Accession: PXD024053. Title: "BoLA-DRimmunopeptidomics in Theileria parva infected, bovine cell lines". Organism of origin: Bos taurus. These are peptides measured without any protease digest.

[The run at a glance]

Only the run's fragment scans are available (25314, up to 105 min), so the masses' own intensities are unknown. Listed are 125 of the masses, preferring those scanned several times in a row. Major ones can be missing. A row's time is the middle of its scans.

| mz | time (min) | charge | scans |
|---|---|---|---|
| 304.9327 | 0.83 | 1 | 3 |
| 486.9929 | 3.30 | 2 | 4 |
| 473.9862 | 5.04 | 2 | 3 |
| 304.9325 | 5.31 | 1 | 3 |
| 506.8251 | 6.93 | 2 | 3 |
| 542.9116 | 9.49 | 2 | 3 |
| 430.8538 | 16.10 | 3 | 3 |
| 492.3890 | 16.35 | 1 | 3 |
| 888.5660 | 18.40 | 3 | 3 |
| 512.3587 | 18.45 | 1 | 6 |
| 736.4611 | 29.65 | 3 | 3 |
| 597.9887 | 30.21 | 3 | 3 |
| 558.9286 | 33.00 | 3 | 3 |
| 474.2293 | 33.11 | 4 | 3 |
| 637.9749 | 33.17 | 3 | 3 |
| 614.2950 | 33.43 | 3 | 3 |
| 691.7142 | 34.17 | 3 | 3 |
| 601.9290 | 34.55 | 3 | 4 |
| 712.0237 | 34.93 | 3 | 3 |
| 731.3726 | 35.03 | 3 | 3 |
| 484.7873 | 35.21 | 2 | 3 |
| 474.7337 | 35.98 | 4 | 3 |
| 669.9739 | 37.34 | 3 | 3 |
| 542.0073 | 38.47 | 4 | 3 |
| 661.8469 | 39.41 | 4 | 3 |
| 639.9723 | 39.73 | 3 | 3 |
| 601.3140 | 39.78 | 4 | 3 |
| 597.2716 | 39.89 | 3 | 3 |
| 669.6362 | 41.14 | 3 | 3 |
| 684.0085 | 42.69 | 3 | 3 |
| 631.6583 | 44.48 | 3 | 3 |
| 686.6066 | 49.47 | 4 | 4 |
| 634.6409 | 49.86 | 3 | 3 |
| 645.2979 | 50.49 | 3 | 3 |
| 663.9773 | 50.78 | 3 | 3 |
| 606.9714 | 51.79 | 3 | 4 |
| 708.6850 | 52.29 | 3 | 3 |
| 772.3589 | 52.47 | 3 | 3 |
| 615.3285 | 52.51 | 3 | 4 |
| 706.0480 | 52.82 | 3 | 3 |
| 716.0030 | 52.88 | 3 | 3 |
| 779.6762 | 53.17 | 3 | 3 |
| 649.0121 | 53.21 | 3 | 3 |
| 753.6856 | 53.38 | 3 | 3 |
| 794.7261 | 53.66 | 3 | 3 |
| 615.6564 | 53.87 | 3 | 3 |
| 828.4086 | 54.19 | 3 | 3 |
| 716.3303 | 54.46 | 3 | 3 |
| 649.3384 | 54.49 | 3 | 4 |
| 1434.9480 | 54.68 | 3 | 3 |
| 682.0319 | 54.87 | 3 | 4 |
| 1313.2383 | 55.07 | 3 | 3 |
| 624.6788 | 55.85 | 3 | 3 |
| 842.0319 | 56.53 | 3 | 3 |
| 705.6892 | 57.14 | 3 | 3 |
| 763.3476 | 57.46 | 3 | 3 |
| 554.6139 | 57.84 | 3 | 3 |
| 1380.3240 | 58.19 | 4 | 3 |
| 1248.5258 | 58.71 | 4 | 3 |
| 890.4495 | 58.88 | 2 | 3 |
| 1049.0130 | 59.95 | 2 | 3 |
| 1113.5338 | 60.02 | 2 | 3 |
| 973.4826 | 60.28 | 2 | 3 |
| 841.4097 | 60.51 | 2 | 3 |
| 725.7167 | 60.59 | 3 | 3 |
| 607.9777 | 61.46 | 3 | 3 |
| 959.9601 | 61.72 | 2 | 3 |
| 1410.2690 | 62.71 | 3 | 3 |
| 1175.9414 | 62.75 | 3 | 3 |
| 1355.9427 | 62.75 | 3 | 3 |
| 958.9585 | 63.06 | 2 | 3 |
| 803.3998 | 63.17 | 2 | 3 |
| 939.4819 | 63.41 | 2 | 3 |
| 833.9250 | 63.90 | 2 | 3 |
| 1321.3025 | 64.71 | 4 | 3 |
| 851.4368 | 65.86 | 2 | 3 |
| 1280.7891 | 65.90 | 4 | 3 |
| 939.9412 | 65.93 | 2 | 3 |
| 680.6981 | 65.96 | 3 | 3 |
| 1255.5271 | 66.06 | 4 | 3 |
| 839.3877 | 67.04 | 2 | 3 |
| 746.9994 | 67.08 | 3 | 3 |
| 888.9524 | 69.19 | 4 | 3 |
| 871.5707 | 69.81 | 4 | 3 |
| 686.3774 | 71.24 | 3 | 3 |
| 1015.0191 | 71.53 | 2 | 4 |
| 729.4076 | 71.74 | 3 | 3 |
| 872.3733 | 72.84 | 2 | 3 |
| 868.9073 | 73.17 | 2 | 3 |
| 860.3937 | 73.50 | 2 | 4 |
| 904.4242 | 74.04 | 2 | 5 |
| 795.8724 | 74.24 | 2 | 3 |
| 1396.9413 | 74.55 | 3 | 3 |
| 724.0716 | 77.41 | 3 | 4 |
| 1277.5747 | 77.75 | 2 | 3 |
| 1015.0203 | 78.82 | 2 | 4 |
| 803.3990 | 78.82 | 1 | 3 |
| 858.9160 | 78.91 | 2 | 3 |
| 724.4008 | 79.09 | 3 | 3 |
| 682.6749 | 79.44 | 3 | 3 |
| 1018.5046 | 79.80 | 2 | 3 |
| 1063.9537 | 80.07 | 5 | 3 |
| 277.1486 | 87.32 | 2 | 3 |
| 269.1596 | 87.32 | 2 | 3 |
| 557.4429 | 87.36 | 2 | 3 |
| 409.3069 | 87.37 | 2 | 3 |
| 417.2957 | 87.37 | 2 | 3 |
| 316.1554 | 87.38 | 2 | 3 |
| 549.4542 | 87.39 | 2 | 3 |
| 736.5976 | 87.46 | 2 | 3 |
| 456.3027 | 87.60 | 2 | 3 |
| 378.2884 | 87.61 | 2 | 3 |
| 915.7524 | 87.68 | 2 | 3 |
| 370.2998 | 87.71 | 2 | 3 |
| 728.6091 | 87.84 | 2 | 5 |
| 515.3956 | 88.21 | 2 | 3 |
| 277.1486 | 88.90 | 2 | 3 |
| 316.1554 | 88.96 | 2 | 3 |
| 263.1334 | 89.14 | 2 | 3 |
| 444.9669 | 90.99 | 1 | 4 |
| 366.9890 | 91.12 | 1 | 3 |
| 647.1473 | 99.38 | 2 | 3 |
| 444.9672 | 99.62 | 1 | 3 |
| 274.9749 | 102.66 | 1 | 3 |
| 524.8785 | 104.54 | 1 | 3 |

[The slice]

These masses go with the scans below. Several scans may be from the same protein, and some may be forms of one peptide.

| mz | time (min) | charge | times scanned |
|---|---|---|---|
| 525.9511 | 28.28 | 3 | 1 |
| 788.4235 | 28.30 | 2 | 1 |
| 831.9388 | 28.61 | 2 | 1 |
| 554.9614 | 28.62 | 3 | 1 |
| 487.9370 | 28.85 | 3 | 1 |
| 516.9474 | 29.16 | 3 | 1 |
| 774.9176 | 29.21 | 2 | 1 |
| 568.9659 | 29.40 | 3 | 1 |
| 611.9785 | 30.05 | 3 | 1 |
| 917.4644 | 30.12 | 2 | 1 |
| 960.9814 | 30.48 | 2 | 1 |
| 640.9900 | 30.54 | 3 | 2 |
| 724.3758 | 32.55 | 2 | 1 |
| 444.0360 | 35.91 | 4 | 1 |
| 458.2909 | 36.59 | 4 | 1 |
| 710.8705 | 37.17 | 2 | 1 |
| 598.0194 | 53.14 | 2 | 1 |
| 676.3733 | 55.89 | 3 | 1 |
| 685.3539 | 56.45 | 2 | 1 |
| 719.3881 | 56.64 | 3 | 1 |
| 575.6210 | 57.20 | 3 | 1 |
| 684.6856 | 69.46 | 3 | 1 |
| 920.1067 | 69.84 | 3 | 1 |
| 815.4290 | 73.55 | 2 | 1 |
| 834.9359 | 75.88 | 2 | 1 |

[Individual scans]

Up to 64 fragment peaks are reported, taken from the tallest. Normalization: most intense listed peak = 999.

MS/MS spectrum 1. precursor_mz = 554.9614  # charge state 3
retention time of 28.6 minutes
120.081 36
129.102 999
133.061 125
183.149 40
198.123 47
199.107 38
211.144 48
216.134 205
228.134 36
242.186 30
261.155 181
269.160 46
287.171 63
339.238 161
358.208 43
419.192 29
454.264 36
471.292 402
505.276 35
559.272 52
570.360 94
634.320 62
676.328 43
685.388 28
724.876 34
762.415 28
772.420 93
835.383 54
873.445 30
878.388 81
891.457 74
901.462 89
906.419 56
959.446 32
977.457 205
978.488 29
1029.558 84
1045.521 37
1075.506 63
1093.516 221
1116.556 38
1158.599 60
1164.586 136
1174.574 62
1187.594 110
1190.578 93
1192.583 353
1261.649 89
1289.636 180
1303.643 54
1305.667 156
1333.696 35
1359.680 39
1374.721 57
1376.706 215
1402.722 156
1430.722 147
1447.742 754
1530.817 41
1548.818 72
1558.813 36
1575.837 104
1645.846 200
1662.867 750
Peak annotations: y13 at 1447.742, precursor at 1662.867, y4 at 471.292, b11 at 1192.583, b10 at 1093.516, y12 at 1376.706, b2 at 216.134, y2 at 261.155, b12 at 1289.636, int. PLK at 339.238, b13 at 1402.722, y11 at 1305.667, y13-17 at 1430.722, a11 at 1164.586, y1 at 133.061, y14 at 1575.837, y5 at 570.360, y7 at 772.420, y8 at 901.462, a12 at 1261.649, y9 at 1029.558, b8 at 891.457, b10-18 at 1075.506, b3 at 287.171, b11-18 at 1174.574, b6 at 634.320, y10 at 1158.599, a13 at 1374.721, int. PL at 211.144, b2-18 at 198.123, b3-18 at 269.160, b4 at 358.208, b14 at 1530.817, int. PL-28 at 183.149, y12-17 at 1359.680, b2-17 at 199.107, y4-17 at 454.264, y14-17 at 1558.813, immonium F at 120.081, b5 at 505.276, int. LK at 242.186, b8-18 at 873.445, int. AAFE at 419.192, b9 at 978.488, y6 at 685.388, b7 at 762.415
What it could be:
* SKAAFEKESDVPLKN | firm

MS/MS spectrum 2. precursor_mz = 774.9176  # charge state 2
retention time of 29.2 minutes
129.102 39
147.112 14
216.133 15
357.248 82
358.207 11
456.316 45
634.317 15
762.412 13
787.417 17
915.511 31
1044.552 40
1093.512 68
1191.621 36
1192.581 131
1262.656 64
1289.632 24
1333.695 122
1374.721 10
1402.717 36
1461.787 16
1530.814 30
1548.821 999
Against scan 1, this peptide measures about 114.04 Da lighter. Shared peaks include that scan's b2, b4, b6, b7, b10, b11, b12 and b13. Shifted by that mass: that scan's y2 to 147.112 (y1 here), y4 to 357.248 (y3 here), y5 to 456.316 (y4 here), y8 to 787.417 (y7 here), y9 to 915.511 (y8 here).
Peak annotations: precursor at 1548.821, b11 at 1192.581, y12 at 1333.695, y3 at 357.248, b10 at 1093.512, y11 at 1262.656, y4 at 456.316, y9 at 1044.552, y1-18 at 129.102, b13 at 1402.717, y10 at 1191.621, y8 at 915.511, b12 at 1289.632, y7 at 787.417, y13 at 1461.787, b6 at 634.317, b2 at 216.133, y1 at 147.112, b7 at 762.412, b4 at 358.207, a13 at 1374.721
What it could be:
* SKAAFEKESDVPLK | firm

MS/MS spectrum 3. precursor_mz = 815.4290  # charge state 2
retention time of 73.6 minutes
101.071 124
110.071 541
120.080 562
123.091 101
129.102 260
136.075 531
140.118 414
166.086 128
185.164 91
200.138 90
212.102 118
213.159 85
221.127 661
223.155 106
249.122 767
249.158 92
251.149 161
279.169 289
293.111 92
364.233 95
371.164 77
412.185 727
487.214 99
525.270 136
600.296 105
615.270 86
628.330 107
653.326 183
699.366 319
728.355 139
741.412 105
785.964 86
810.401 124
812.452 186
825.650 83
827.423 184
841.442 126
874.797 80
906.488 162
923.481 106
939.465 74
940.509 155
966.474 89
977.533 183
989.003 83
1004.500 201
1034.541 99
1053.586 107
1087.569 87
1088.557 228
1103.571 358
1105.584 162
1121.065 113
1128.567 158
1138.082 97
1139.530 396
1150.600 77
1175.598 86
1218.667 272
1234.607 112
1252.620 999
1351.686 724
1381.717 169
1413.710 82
Peak annotations: b11 at 1252.620, b2 at 249.122, b3 at 412.185, b12 at 1351.686, a2 at 221.127, immonium F at 120.080, immonium Y at 136.075, b10 at 1139.530, y2 at 279.169, y11 at 1218.667, y10-17 at 1088.557, y9 at 977.533, b5 at 653.326, y10 at 1105.584, y8 at 906.488, b4 at 525.270, y1 at 166.086, immonium Q at 101.071, b11-18 at 1234.607, int. IV-28 at 185.164, y10-18 at 1087.569, int. IV at 213.159
What it could be:
* TFYLQADDGKIVIF | firm

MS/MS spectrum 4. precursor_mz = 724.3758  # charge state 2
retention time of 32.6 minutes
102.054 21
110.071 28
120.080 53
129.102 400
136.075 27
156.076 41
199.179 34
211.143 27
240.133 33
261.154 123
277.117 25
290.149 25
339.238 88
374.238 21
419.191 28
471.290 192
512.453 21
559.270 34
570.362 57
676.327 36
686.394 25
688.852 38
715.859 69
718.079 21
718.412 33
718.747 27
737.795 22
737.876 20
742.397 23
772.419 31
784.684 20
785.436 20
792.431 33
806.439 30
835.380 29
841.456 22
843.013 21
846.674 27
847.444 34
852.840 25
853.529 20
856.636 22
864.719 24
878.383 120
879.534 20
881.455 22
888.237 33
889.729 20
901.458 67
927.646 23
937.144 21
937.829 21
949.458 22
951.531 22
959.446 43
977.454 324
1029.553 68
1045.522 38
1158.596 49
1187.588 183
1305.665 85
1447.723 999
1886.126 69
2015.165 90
Against scan 1, the neutral mass is about 215.13 Da lighter. The peaks in common include scan 1's y2, y4, y5, y7, y8, y9, y10 and y11. Shifted by that mass: that scan's b5 to 290.149 (b3 here), b6 to 419.191 (b4 here), b8 to 676.327 (b6 here), b10 to 878.383 (b8 here), b11 to 977.454 (b9 here).
Peak annotations: b9 at 977.454, y4 at 471.290, b11 at 1187.588, y2 at 261.154, b8 at 878.383, int. PLK at 339.238, y11 at 1305.665, precursor-17^2 at 715.859, y9 at 1029.553, y8 at 901.458, y5 at 570.362, immonium F at 120.080, y10 at 1158.596, b9-18 at 959.446, y12^2 at 688.852, b6 at 676.327, y7 at 772.419, b4 at 419.191, b3 at 290.149, a9 at 949.458, y3 at 374.238, immonium E at 102.054
What it could be:
* AAFEKESDVPLKN | firm

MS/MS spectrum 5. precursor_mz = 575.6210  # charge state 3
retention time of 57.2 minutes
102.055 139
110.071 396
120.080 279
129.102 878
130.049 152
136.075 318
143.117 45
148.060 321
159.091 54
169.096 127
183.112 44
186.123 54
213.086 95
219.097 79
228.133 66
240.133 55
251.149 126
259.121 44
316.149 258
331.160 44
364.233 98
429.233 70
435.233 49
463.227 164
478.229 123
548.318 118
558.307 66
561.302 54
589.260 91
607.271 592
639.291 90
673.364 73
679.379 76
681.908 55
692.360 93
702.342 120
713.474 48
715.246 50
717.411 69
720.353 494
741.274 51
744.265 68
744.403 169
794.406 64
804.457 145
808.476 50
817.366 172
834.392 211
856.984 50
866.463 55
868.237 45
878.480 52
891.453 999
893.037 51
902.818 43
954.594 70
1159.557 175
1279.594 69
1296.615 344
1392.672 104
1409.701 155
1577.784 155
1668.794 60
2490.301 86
Peak annotations: y8 at 891.453, b5 at 607.271, b6 at 720.353, immonium H at 110.071, b11 at 1296.615, y1 at 148.060, immonium F at 120.080, y3 at 316.149, b7 at 834.392, b10 at 1159.557, b7-17 at 817.366, int. PDLH at 463.227, b12 at 1409.701, b14 at 1577.784, y1-18 at 130.049, immonium E at 102.055, int. PA at 169.096, int. LH at 251.149, b4 at 478.229, b6-18 at 702.342, b12-17 at 1392.672, int. LHL at 364.233, int. PD at 213.086, a6 at 692.360, b5-18 at 589.260, y2 at 219.097, y6 at 679.379, int. PDLHLP at 673.364, y4 at 429.233, b11-17 at 1279.594, int. LN at 228.133, y7 at 794.406, b3 at 331.160
What it could be:
* KSDFELNPDLHLPAE | firm

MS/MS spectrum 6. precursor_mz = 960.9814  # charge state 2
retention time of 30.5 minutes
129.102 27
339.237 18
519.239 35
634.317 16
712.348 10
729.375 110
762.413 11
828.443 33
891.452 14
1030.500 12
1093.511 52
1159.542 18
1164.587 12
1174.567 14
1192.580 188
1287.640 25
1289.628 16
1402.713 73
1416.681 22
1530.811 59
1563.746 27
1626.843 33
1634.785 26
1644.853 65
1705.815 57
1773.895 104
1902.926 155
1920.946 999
Relative to scan 1, this peptide measures about 258.09 Da heavier. Shared peaks include that scan's b6, b7, b8, b10, b11, b12, b13 and b14. Shifted by that mass: scan 1's y2 to 519.239 (y4 here), y4 to 729.375 (y6 here), y5 to 828.443 (y7 here), y7 to 1030.500 (y9 here), y8 to 1159.542 (y10 here).
Peak annotations: precursor at 1920.946, b11 at 1192.580, y6 at 729.375, b16 at 1773.895, b13 at 1402.713, b15 at 1644.853, b14 at 1530.811, y15 at 1705.815, b10 at 1093.511, y4 at 519.239, b15-18 at 1626.843, y7 at 828.443, y13 at 1563.746, y14 at 1634.785, y11 at 1287.640, y12 at 1416.681, int. PLK at 339.237, y10 at 1159.542, b6 at 634.317, b12 at 1289.628, b11-18 at 1174.567, b8 at 891.452, a11 at 1164.587, y9 at 1030.500, b7 at 762.413, y6-17 at 712.348
What it could be:
* SKAAFEKESDVPLKNEE | firm

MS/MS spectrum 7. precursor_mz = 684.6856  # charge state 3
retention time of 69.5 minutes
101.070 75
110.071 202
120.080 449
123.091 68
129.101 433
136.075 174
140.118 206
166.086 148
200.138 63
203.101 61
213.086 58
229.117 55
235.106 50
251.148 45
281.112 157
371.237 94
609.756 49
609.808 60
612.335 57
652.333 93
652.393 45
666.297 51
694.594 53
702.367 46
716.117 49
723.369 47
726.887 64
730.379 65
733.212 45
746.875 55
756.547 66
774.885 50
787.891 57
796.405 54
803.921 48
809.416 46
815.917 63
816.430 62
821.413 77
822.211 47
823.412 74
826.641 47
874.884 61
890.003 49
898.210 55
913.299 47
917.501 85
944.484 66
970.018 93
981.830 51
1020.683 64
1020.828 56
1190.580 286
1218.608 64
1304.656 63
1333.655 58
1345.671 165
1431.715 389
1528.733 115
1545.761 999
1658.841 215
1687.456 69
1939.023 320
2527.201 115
Peak annotations: b13 at 1545.761, immonium F at 120.080, b12 at 1431.715, b10 at 1190.580, b14 at 1658.841, immonium Y at 136.075, y2 at 281.112, y1 at 166.086, b13-17 at 1528.733, b11^2 at 652.333, b14-17^2 at 821.413, immonium Q at 101.070, int. KA at 200.138, int. DI at 229.117, int. AY at 235.106
What it could be:
* NVKAYRDDIDLQNLIDF | good

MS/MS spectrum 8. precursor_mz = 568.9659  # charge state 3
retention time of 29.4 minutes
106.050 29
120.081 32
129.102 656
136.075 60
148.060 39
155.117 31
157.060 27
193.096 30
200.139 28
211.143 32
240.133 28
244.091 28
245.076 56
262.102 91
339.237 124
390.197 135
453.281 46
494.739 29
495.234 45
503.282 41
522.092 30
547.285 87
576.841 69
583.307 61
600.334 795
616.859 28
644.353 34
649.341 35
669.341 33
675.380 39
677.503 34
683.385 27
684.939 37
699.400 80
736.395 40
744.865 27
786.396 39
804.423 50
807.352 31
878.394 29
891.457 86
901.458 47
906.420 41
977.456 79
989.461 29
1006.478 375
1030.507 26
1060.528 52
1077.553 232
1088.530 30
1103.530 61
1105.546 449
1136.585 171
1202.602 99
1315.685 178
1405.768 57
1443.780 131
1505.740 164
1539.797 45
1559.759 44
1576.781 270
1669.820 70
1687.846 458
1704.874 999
Peak annotations: precursor at 1704.874, y5 at 600.334, b10 at 1105.546, b9 at 1006.478, y14 at 1576.781, a10 at 1077.553, b12 at 1315.685, y13 at 1505.740, y3 at 390.197, b13 at 1443.780, int. PLK at 339.237, b11 at 1202.602, y2 at 262.102, b5 at 547.285, b8 at 891.457, y6 at 699.400, y5-17 at 583.307, y2-17 at 245.076, b7 at 804.423, y8 at 901.458, int. PLKN at 453.281, b9-17^2 at 495.234, y14-17 at 1559.759, y4 at 503.282, b6 at 675.380, y1 at 148.060, b12-18^2 at 649.341, int. PL at 211.143, immonium F at 120.081, b10-17 at 1088.530, b9-17 at 989.461, b9-18^2 at 494.739, y2-18 at 244.091, b2 at 200.139, y13-17^2 at 744.865, y9 at 1030.507
What it could be:
* KAAFEKESDVPLKNE | firm

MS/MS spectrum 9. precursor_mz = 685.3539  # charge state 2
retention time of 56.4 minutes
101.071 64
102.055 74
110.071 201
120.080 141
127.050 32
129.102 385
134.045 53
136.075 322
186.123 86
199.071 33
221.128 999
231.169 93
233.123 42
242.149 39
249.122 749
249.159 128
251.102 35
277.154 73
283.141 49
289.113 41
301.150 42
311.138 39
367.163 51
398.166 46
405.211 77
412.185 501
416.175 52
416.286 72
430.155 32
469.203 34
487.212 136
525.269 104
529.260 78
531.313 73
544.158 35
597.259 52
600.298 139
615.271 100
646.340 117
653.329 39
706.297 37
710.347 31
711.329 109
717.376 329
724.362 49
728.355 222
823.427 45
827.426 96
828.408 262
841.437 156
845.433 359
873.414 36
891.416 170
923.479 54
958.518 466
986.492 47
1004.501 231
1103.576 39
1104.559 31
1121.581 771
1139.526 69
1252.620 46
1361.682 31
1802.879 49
Relative to scan 3, the neutral mass is about 260.15 Da lighter. Recurring here: that scan's b2, b3, b4, b5, b10 and b11. Moved by the same mass: scan 3's y8 to 646.340 (y6 here), y9 to 717.376 (y7 here), y10 to 845.433 (y8 here), y11 to 958.518 (y9 here).
Peak annotations: a2 at 221.128, y10 at 1121.581, b2 at 249.122, b3 at 412.185, y9 at 958.518, y8 at 845.433, y7 at 717.376, immonium Y at 136.075, y8-17 at 828.408, immonium F at 120.080, int. YL-28 at 249.159, y6 at 646.340, b4 at 525.269, y8-18 at 827.426, y2 at 231.169, int. GK at 186.123, int. YLQ at 405.211, int. YL at 277.154, y5 at 531.313, y4 at 416.286, b10 at 1139.526, immonium Q at 101.071, int. DDGK at 416.175, int. FY-28 at 283.141, b6 at 724.362, b11 at 1252.620, int. DGK at 301.150, int. FY at 311.138, y10-18 at 1103.576, b5 at 653.329, int. LQ at 242.149, int. QADD at 430.155, y10-17 at 1104.559
What it could be:
* TFYLQADDGKIV | firm

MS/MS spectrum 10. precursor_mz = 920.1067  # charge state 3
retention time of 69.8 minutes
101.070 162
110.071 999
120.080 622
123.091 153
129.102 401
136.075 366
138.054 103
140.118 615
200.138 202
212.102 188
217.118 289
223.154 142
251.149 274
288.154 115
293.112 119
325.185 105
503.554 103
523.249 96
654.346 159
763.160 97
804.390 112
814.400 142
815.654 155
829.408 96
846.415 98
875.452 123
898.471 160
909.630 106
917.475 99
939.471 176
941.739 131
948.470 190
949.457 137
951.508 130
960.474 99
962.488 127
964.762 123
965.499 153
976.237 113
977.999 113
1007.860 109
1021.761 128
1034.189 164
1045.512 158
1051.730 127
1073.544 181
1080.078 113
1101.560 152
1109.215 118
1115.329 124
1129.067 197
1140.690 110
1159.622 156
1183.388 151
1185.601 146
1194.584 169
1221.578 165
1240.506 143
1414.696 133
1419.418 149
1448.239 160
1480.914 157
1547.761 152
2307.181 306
Peak annotations: none made
What it could be: not identified

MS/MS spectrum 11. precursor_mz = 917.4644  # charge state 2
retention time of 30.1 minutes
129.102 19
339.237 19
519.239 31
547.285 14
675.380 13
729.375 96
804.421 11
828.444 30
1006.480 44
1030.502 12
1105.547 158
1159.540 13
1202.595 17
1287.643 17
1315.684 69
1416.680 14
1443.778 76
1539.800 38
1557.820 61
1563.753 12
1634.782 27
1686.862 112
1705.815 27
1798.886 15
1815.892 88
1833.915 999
Relative to scan 6, this peptide measures about 87.03 Da lighter. Recurring here: scan 6's y7, y9, y10, y11, y12, y13, y14 and y15. Moved by the same mass: that scan's b6 to 547.285 (b5 here), b7 to 675.380 (b6 here), b8 to 804.421 (b7 here), b10 to 1006.480 (b9 here), b11 to 1105.547 (b10 here).
Peak annotations: precursor at 1833.915, b10 at 1105.547, b15 at 1686.862, y6 at 729.375, b13 at 1443.778, b12 at 1315.684, b14 at 1557.820, b9 at 1006.480, b14-18 at 1539.800, y4 at 519.239, y7 at 828.444, y14 at 1634.782, y15 at 1705.815, int. PLK at 339.237, b11 at 1202.595, y11 at 1287.643, y12 at 1416.680, b5 at 547.285, y10 at 1159.540, b6 at 675.380, y9 at 1030.502, y13 at 1563.753, b7 at 804.421
What it could be:
* KAAFEKESDVPLKNEE | firm

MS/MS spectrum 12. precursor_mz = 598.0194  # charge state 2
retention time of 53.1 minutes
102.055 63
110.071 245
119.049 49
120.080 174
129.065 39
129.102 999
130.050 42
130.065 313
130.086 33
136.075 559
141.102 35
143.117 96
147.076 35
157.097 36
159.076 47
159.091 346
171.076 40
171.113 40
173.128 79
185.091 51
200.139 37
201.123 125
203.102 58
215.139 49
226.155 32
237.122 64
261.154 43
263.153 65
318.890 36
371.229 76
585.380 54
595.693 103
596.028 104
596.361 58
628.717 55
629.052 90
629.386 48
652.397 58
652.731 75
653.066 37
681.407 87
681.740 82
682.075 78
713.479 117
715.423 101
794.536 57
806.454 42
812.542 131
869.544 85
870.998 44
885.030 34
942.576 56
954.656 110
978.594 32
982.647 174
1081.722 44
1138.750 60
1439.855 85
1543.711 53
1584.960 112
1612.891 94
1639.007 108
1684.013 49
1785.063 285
Peak annotations: none made
What it could be: unknown

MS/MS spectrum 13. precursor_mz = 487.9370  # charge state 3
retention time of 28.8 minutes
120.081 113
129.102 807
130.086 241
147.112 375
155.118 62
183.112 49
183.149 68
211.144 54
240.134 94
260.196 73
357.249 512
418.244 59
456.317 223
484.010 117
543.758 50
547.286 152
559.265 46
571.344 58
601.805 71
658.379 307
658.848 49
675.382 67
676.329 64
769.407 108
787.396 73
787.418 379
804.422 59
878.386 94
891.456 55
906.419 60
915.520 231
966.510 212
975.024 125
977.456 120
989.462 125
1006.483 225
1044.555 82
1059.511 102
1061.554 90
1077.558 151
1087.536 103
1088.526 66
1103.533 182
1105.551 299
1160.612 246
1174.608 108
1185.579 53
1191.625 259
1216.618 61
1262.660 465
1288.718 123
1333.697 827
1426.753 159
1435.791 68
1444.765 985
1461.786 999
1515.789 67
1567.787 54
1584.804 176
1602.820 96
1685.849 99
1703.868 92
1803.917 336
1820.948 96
Relative to scan 2, this peptide measures about 87.03 Da lighter. The peaks in common include that scan's y3, y4, y7, y8, y9, y10, y11 and y12. Moved by the same mass: scan 2's b6 to 547.286 (b5 here), b7 to 675.382 (b6 here), b10 to 1006.483 (b9 here), b11 to 1105.551 (b10 here).
Peak annotations: precursor at 1461.786, y12 at 1333.697, y1-18 at 129.102, y3 at 357.249, y11 at 1262.660, y7 at 787.418, y1 at 147.112, y6 at 658.379, b10 at 1105.551, y10 at 1191.625, y1-17 at 130.086, y8 at 915.520, b9 at 1006.483, y4 at 456.317, b5 at 547.286, a10 at 1077.558, b9-17 at 989.462, immonium F at 120.081, y7-18 at 769.407, b10-18 at 1087.536, y9 at 1044.555, b7-17 at 787.396, y2 at 260.196, b11^2 at 601.805, int. PL-28 at 183.149, b6 at 675.382, b10-17 at 1088.526, b4 at 418.244, b7 at 804.422, y5 at 571.344, b8 at 891.456, int. PL at 211.144, b11-17 at 1185.579, b2-17 at 183.112
What it could be:
* KAAFEKESDVPLK | firm
Likely interfering peptide: KQEQFKVDREGGLSTVK/4 at m/z 488.02, with y10 at 1061.554, y12 at 1288.718, y13 at 1435.791, b13 at 1515.789, b14 at 1602.820, b15 at 1703.868, y16 at 1820.948

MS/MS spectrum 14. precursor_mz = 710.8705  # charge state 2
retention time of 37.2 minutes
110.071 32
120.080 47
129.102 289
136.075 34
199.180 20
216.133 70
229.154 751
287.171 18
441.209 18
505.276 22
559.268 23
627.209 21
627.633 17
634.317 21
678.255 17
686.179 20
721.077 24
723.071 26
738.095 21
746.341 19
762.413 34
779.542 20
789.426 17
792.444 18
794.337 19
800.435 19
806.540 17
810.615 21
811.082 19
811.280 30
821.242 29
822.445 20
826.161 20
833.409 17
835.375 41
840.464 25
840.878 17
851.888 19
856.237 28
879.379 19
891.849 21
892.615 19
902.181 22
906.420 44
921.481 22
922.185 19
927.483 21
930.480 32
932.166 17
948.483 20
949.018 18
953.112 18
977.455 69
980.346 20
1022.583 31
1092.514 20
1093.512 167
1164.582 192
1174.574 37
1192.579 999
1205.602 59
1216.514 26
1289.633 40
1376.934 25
Relative to scan 2, this peptide measures about 128.09 Da lighter. Recurring here: that scan's b2, b6, b7, b10, b11 and b12. Moved by the same mass: scan 2's y3 to 229.154 (y2 here), y12 to 1205.602 (y11 here).
Peak annotations: b11 at 1192.579, y2 at 229.154, a11 at 1164.582, b10 at 1093.512, b2 at 216.133, y11 at 1205.602, immonium F at 120.080, b12 at 1289.633, b11-18 at 1174.574, b7 at 762.413, y10-17^2 at 559.268, b5 at 505.276, b6 at 634.317, b3 at 287.171
What it could be:
* SKAAFEKESDVPL | firm

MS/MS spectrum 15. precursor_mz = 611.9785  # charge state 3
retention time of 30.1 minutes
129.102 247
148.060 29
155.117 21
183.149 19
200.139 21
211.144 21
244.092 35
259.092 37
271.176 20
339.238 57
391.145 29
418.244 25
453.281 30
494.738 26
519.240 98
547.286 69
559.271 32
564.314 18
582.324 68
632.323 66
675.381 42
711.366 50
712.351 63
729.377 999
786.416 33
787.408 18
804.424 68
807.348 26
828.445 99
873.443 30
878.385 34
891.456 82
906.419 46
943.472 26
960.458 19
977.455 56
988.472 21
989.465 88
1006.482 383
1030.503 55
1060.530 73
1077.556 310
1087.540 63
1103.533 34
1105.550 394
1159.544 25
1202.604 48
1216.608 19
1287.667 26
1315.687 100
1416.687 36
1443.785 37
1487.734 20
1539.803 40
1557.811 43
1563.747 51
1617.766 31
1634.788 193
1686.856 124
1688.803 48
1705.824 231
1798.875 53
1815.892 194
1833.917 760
Same neutral mass as scan 11, in a different charge state and at about the same time. Shared peaks include scan 11's y6, y7, y9, y10, y12, y13, y14 and y15.
Peak annotations: y6 at 729.377, precursor at 1833.917, b10 at 1105.550, b9 at 1006.482, a10 at 1077.556, y15 at 1705.824, y14 at 1634.788, b15 at 1686.856, b12 at 1315.687, y7 at 828.445, y4 at 519.240, b8 at 891.456, b5 at 547.286, int. PLKNE at 582.324, b7 at 804.424, y5 at 632.323, b10-18 at 1087.540, y6-17 at 712.351, int. PLK at 339.238, y9 at 1030.503, y13 at 1563.747, y6-18 at 711.366, b11 at 1202.604, y15-17 at 1688.803, b14 at 1557.811, b6 at 675.381, b14-18 at 1539.803, b13 at 1443.785, y2-18 at 259.092, y12 at 1416.687, int. NE at 244.092, b7-18 at 786.416, y14-17 at 1617.766, b8-18 at 873.443, int. PLKN at 453.281, y1 at 148.060, y3 at 391.145, b9-18^2 at 494.738, y8 at 943.472, y10 at 1159.544, b4 at 418.244, b2 at 200.139, b9-18 at 988.472, int. PL at 211.144, b3 at 271.176, int. PL-28 at 183.149
What it could be:
* KAAFEKESDVPLKNEE | firm

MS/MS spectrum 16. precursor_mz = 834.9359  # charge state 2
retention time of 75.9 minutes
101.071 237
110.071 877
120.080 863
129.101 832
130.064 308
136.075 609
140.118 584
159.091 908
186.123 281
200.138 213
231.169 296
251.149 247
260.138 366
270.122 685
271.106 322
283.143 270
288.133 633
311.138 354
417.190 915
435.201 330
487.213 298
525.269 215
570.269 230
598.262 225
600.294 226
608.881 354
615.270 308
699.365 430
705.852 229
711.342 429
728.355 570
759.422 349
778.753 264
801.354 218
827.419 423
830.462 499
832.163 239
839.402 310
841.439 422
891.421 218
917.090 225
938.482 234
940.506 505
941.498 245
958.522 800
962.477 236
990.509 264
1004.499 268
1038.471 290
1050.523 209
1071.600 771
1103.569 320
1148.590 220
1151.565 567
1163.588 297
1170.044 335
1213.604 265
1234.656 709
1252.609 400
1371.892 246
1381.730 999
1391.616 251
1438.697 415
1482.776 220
Compared with scan 9, the neutral mass is about 299.16 Da heavier. Shifted by that mass: that scan's b3 to 711.342 (b5 here), b10 to 1438.697 (b12 here), y5 to 830.462 (y8 here).
Peak annotations: y12 at 1381.730, b3-18 at 417.190, immonium W at 159.091, immonium F at 120.080, y9 at 958.522, y10 at 1071.600, y11 at 1234.656, b2-18 at 270.122, b2 at 288.133, immonium Y at 136.075, y9-18 at 940.506, y8 at 830.462, b5 at 711.342, b12 at 1438.697, a2 at 260.138, int. FY at 311.138, y7 at 759.422, b3 at 435.201, b6 at 839.402, y2 at 231.169, int. GK at 186.123, int. FY-28 at 283.143, y9-17 at 941.498, immonium Q at 101.071, a4 at 570.269, b4 at 598.262, y13 at 1482.776, int. TFYL at 525.269
What it could be:
* WTFYLQADDGKIVI | firm

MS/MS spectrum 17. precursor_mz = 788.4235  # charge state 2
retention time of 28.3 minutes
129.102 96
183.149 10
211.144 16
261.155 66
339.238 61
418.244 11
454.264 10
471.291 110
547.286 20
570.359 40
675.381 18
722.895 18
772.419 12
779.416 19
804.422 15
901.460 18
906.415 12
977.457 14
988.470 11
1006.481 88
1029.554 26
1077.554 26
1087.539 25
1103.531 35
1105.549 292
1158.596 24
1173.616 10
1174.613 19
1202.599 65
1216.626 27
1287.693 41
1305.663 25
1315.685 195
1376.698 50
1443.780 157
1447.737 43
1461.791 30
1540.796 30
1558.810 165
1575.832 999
Compared with scan 1, this peptide measures about 87.03 Da lighter. The peaks in common include that scan's y5, y7, y8, y9, y10, y11, y12 and y13. Shifted by that mass: that scan's b5 to 418.244 (b4 here), b6 to 547.286 (b5 here), b7 to 675.381 (b6 here), b8 to 804.422 (b7 here), b10 to 1006.481 (b9 here).
Peak annotations: precursor at 1575.832, b10 at 1105.549, b12 at 1315.685, b13 at 1443.780, y4 at 471.291, b9 at 1006.481, y2 at 261.155, b11 at 1202.599, int. PLK at 339.238, y12 at 1376.698, y13 at 1447.737, a12 at 1287.693, y5 at 570.359, y9 at 1029.554, a10 at 1077.554, y11 at 1305.663, b10-18 at 1087.539, y10 at 1158.596, b5 at 547.286, precursor-18^2 at 779.416, a11 at 1174.613, b6 at 675.381, y8 at 901.460, int. PL at 211.144, b7 at 804.422, y7 at 772.419, b9-18 at 988.470, b4 at 418.244, y4-17 at 454.264, int. PL-28 at 183.149
What it could be:
* KAAFEKESDVPLKN | firm

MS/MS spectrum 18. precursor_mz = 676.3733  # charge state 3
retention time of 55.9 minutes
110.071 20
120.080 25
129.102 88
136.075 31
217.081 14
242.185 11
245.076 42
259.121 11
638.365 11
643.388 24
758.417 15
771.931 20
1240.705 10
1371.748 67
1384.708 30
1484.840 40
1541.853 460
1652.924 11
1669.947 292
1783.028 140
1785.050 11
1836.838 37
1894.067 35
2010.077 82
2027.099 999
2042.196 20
Peak annotations: precursor at 2027.099, y14 at 1541.853, y15 at 1669.947, y16 at 1783.028, y12 at 1371.748, b2 at 245.076, y13 at 1484.840, y17-18 at 1894.067, b12 at 1384.708, y6 at 643.388, y7 at 758.417, a2 at 217.081, y15-17 at 1652.924, int. LK at 242.185, y11 at 1240.705
What it could be:
* DELKGIMVRNIDLVAQRG | good

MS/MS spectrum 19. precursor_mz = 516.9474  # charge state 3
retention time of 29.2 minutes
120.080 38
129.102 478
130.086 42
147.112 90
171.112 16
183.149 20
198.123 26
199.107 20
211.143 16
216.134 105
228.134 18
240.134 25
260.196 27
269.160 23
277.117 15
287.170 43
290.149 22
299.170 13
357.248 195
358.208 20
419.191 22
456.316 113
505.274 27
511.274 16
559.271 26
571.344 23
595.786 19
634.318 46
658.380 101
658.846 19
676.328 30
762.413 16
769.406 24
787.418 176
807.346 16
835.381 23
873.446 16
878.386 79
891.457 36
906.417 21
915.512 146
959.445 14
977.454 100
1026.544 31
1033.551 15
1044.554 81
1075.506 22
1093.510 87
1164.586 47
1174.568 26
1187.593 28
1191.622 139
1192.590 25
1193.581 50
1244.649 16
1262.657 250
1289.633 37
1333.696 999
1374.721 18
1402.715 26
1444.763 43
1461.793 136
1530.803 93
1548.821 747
The same neutral mass as scan 2, at another charge and at about the same time. The peaks in common include that scan's y4, y7, y8, y9, y10, y11, y12 and y13.
Peak annotations: y12 at 1333.696, precursor at 1548.821, y1-18 at 129.102, y11 at 1262.657, y3 at 357.248, y7 at 787.418, y8 at 915.512, y10 at 1191.622, y13 at 1461.793, y4 at 456.316, b2 at 216.134, y6 at 658.380, y1 at 147.112, b10 at 1093.510, y9 at 1044.554, a11 at 1164.586, b6 at 634.318, b3 at 287.170, y13-17 at 1444.763, y1-17 at 130.086, immonium F at 120.080, b12 at 1289.633, b8 at 891.457, y9-18 at 1026.544, y2 at 260.196, b5 at 505.274, b11-18 at 1174.568, b13 at 1402.715, b2-18 at 198.123, b11 at 1192.590, y7-18 at 769.406, y5 at 571.344, b3-18 at 269.160, int. AAFE at 419.191, b10-18 at 1075.506, int. AAF at 290.149, int. PL-28 at 183.149, b2-17 at 199.107, b4 at 358.208, a13 at 1374.721, b7 at 762.413, b8-18 at 873.446, y11-18 at 1244.649, int. PL at 211.143, precursor-17^3 at 511.274, int. FE at 277.117
What it could be:
* SKAAFEKESDVPLK | firm

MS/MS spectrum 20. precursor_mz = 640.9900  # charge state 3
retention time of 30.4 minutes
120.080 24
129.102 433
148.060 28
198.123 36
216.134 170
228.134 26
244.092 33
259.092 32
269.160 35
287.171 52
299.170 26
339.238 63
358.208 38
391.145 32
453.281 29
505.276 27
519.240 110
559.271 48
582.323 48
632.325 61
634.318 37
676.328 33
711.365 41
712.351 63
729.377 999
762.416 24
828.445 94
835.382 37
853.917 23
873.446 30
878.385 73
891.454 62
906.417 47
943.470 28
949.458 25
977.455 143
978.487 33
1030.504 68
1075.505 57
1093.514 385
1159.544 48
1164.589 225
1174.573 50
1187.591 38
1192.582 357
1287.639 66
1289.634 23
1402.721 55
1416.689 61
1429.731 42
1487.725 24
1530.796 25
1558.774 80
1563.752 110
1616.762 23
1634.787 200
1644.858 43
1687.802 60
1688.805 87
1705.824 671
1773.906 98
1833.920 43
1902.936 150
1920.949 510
The same neutral mass as scan 6, at another charge and at about the same time. The peaks in common include scan 6's y7, y9, y10, y11, y12, y13, y14 and y15.
Peak annotations: y6 at 729.377, y15 at 1705.824, precursor at 1920.949, b10 at 1093.514, b11 at 1192.582, a11 at 1164.589, y14 at 1634.787, b2 at 216.134, y13 at 1563.752, y4 at 519.240, b16 at 1773.906, y7 at 828.445, y15-17 at 1688.805, y9 at 1030.504, y11 at 1287.639, y6-17 at 712.351, int. PLK at 339.238, b8 at 891.454, y5 at 632.325, y12 at 1416.689, y15-18 at 1687.802, b10-18 at 1075.505, b13 at 1402.721, b3 at 287.171, b11-18 at 1174.573, int. PLKNE at 582.323, y10 at 1159.544, y16 at 1833.920, b15 at 1644.858, y6-18 at 711.365, b4 at 358.208, b6 at 634.318, b2-18 at 198.123, b3-18 at 269.160, int. NE at 244.092, b9 at 978.487, y3 at 391.145, y2-18 at 259.092, b8-18 at 873.446, int. PLKN at 453.281, y8 at 943.470, y1 at 148.060, b5 at 505.276, immonium F at 120.080, b7 at 762.416, b12 at 1289.634
What it could be:
* SKAAFEKESDVPLKNEE | firm

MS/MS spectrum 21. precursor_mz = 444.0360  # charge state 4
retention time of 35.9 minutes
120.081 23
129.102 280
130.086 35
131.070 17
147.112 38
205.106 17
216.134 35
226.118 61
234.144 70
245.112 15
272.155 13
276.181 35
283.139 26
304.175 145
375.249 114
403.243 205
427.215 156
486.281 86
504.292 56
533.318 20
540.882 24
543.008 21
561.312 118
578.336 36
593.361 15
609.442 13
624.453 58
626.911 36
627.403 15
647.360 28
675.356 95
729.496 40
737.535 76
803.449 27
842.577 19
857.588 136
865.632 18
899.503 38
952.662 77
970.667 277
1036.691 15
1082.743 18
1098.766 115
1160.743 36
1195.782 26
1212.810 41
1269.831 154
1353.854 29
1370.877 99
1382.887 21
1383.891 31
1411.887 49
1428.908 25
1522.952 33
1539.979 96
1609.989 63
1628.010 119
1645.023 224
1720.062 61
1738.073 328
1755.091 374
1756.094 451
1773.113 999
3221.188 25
Peak annotations: precursor at 1773.113, y1-18 at 129.102, y8 at 970.667, b3 at 403.243, y11 at 1269.831, b2 at 304.175, y7 at 857.588, b5 at 561.312, y9 at 1098.766, a3 at 375.249, y12 at 1370.877, b13 at 1539.979, b6 at 675.356, b4-18 at 486.281, y8-18 at 952.662, y2 at 234.144, b14-17 at 1609.989, b4 at 504.292, b12 at 1411.887, y10 at 1212.810, y1 at 147.112, b8-17 at 899.503, y11-17^2 at 626.911, y1-17 at 130.086, y2-18 at 216.134, a2 at 276.181, b13-17 at 1522.952, a12 at 1383.891, y12-17 at 1353.854, a6 at 647.360, b7 at 803.449, y10-17 at 1195.782, y9-18^2 at 540.882, immonium F at 120.081, b14^3 at 543.008, a5 at 533.318, b10^2 at 593.361, b5-18^2 at 272.155
What it could be:
* RFVTGNKILRILKSK | firm

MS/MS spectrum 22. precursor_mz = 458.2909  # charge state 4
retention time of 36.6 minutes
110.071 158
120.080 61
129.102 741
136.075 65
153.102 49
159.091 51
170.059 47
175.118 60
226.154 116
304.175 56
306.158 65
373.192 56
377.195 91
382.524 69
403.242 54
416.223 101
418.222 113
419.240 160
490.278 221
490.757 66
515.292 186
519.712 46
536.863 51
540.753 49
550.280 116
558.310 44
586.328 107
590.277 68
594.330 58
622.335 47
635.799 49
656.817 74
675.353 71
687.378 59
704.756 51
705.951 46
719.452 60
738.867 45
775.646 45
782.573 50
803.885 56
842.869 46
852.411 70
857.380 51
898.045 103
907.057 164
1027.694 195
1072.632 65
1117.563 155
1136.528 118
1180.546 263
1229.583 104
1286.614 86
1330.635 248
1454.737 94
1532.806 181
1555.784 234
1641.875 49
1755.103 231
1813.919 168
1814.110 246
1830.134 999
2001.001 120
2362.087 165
Relative to scan 21, this peptide measures about 57.02 Da heavier. Recurring here: scan 21's b2, b3 and b6. Moved by the same mass: scan 21's y8 to 1027.694 (y9 here).
Peak annotations: precursor at 1830.134, b15 at 1755.103, y9 at 1027.694, b6 at 675.353, immonium F at 120.080, b2 at 304.175, b3 at 403.242
What it could be:
* RFVTGNKILRILKSKG | good

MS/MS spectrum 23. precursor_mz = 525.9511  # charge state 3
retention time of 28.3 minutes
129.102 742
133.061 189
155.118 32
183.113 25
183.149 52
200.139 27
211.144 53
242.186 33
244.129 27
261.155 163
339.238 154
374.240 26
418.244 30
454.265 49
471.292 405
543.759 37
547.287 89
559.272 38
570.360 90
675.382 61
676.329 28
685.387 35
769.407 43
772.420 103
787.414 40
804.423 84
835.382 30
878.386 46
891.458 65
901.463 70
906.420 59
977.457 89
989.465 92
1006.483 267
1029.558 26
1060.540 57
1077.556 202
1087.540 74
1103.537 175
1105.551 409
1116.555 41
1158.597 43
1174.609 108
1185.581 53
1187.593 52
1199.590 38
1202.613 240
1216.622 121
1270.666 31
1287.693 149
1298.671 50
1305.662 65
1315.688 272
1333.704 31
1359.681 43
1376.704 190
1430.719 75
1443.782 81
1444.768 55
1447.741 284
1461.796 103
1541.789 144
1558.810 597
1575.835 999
The same neutral mass as scan 17, at another charge and at about the same time. The peaks in common include scan 17's y5, y7, y8, y9, y10, y11, y12 and y13.
Peak annotations: precursor at 1575.835, b10 at 1105.551, y4 at 471.292, y13 at 1447.741, b12 at 1315.688, b9 at 1006.483, b11 at 1202.613, a10 at 1077.556, y12 at 1376.704, y1 at 133.061, y2 at 261.155, int. PLK at 339.238, a12 at 1287.693, a11 at 1174.609, y7 at 772.420, b9-17 at 989.465, y5 at 570.360, b5 at 547.287, b7 at 804.423, b13 at 1443.782, y13-17 at 1430.719, b10-18 at 1087.540, y8 at 901.463, b8 at 891.458, y11 at 1305.662, b6 at 675.382, int. PL at 211.144, b11-17 at 1185.581, int. PL-28 at 183.149, b12-17 at 1298.671, y4-17 at 454.265, y10 at 1158.597, y12-17 at 1359.681, y6 at 685.387, int. LK at 242.186, b4 at 418.244, b2 at 200.139, y2-17 at 244.129, y3 at 374.240, y9 at 1029.558, b2-17 at 183.113
What it could be:
* KAAFEKESDVPLKN | firm

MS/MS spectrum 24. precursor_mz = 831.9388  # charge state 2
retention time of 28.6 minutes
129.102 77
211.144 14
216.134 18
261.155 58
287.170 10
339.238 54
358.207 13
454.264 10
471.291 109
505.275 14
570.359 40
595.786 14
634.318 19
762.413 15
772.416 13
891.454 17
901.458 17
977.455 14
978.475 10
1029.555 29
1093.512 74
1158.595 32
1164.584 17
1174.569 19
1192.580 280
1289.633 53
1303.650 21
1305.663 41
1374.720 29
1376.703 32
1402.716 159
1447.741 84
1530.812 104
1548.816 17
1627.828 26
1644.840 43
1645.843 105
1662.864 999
The same neutral mass as scan 1, in a different charge state and at about the same time. The peaks in common include that scan's y5, y7, y8, y9, y10, y11, y12 and y13.
Peak annotations: precursor at 1662.864, b11 at 1192.580, b13 at 1402.716, y4 at 471.291, b14 at 1530.812, y13 at 1447.741, b10 at 1093.512, y2 at 261.155, int. PLK at 339.238, b12 at 1289.633, y11 at 1305.663, y5 at 570.359, y10 at 1158.595, y12 at 1376.703, a13 at 1374.720, y9 at 1029.555, b6 at 634.318, b11-18 at 1174.569, b2 at 216.134, b8 at 891.454, a11 at 1164.584, y8 at 901.458, b7 at 762.413, b5 at 505.275, int. PL at 211.144, b4 at 358.207, y7 at 772.416, b3 at 287.170, y4-17 at 454.264
What it could be:
* SKAAFEKESDVPLKN | firm

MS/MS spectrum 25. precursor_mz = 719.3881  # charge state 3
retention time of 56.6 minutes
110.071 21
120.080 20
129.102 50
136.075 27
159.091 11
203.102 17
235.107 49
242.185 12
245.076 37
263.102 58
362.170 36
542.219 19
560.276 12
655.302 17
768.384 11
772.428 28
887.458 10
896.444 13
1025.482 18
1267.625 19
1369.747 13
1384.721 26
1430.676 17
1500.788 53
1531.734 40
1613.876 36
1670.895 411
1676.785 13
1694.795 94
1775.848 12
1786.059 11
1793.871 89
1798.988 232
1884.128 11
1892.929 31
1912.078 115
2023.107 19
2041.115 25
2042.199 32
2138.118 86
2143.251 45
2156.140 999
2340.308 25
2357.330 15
Against scan 18, the neutral mass is about 129.04 Da heavier. Shared peaks include scan 18's b2 and b12. Shifted by that mass: scan 18's y6 to 772.428 (y7 here), y7 to 887.458 (y8 here), y11 to 1369.747 (y12 here), y12 to 1500.788 (y13 here), y13 to 1613.876 (y14 here).
Peak annotations: precursor at 2156.140, y15 at 1670.895, y16 at 1798.988, y17 at 1912.078, y13 at 1500.788, b2 at 245.076, y14 at 1613.876, y7 at 772.428, b12 at 1384.721, y18 at 2041.115, y18-18 at 2023.107, y12 at 1369.747, y5 at 560.276, y8 at 887.458
What it could be:
* DELKGIMVRNIDLVAQRGE | firm
Likely interfering peptide: DFVVYTYNKEGALISDHPS/3 at m/z 719.02, with y2 at 203.102, b2 at 263.102, b3 at 362.170, y5 at 542.219, y6 at 655.302, y7 at 768.384, y9 at 896.444, y10 at 1025.482, y12 at 1267.625, y13 at 1430.676, y14 at 1531.734, y15 at 1694.795, y16 at 1793.871, y17 at 1892.929

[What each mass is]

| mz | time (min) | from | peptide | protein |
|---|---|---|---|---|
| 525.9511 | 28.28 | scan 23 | KAAFEKESDVPLKN | MYDGF |
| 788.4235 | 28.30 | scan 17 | KAAFEKESDVPLKN | MYDGF |
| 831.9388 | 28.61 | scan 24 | SKAAFEKESDVPLKN | MYDGF |
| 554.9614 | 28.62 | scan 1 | SKAAFEKESDVPLKN | MYDGF |
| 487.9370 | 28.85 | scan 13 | KAAFEKESDVPLK | MYDGF |
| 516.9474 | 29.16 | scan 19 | SKAAFEKESDVPLK | MYDGF |
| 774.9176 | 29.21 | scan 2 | SKAAFEKESDVPLK | MYDGF |
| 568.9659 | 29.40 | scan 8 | KAAFEKESDVPLKNE | MYDGF |
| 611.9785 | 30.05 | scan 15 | KAAFEKESDVPLKNEE | MYDGF |
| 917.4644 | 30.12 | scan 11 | KAAFEKESDVPLKNEE | MYDGF |
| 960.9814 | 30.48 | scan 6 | SKAAFEKESDVPLKNEE | MYDGF |
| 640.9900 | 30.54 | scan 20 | SKAAFEKESDVPLKNEE | MYDGF |
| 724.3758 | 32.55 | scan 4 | AAFEKESDVPLKN | MYDGF |
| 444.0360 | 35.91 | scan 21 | RFVTGNKILRILKSK | RPS13 |
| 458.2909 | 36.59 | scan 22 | RFVTGNKILRILKSKG | RPS13 |
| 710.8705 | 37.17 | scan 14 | SKAAFEKESDVPL | MYDGF |
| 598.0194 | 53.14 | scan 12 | unknown | - |
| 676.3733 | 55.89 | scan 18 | DELKGIMVRNIDLVAQRG | VAMP7 |
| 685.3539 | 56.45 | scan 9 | TFYLQADDGKIV | TMEM59 |
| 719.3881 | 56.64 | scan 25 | DELKGIMVRNIDLVAQRGE | VAMP7 |
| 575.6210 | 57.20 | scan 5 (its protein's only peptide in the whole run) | KSDFELNPDLHLPAE | NRDC (rests on one peptide) |
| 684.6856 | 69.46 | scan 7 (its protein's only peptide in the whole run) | NVKAYRDDIDLQNLIDF | TSPAN17 (rests on one peptide) |
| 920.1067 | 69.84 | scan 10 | unknown | - |
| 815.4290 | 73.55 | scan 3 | TFYLQADDGKIVIF | TMEM59 |
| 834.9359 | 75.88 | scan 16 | WTFYLQADDGKIVI | TMEM59 |

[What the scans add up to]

- Scans 1, 2, 4, 6, 8, 11, 13, 14, 15, 17, 19, 20, 23 and 24: 9 peptides of Myeloid-derived growth factor (MYDGF, P62248). These scans cover residues 125-141 of its 174 residues.
- Scans 3, 9 and 16: 3 peptides of Transmembrane protein 59 (TMEM59, Q3T0Q2). These scans cover residues 166-180 of its 323 residues.
- Scans 18 and 25: 2 peptides of Vesicle-associated membrane protein 7 (VAMP7, Q17QI5). These scans cover residues 134-152 of its 220 residues.
- Scans 21 and 22: 2 peptides of Small ribosomal subunit protein uS15 (RPS13, Q56JX8). These scans cover residues 64-79 of its 151 residues.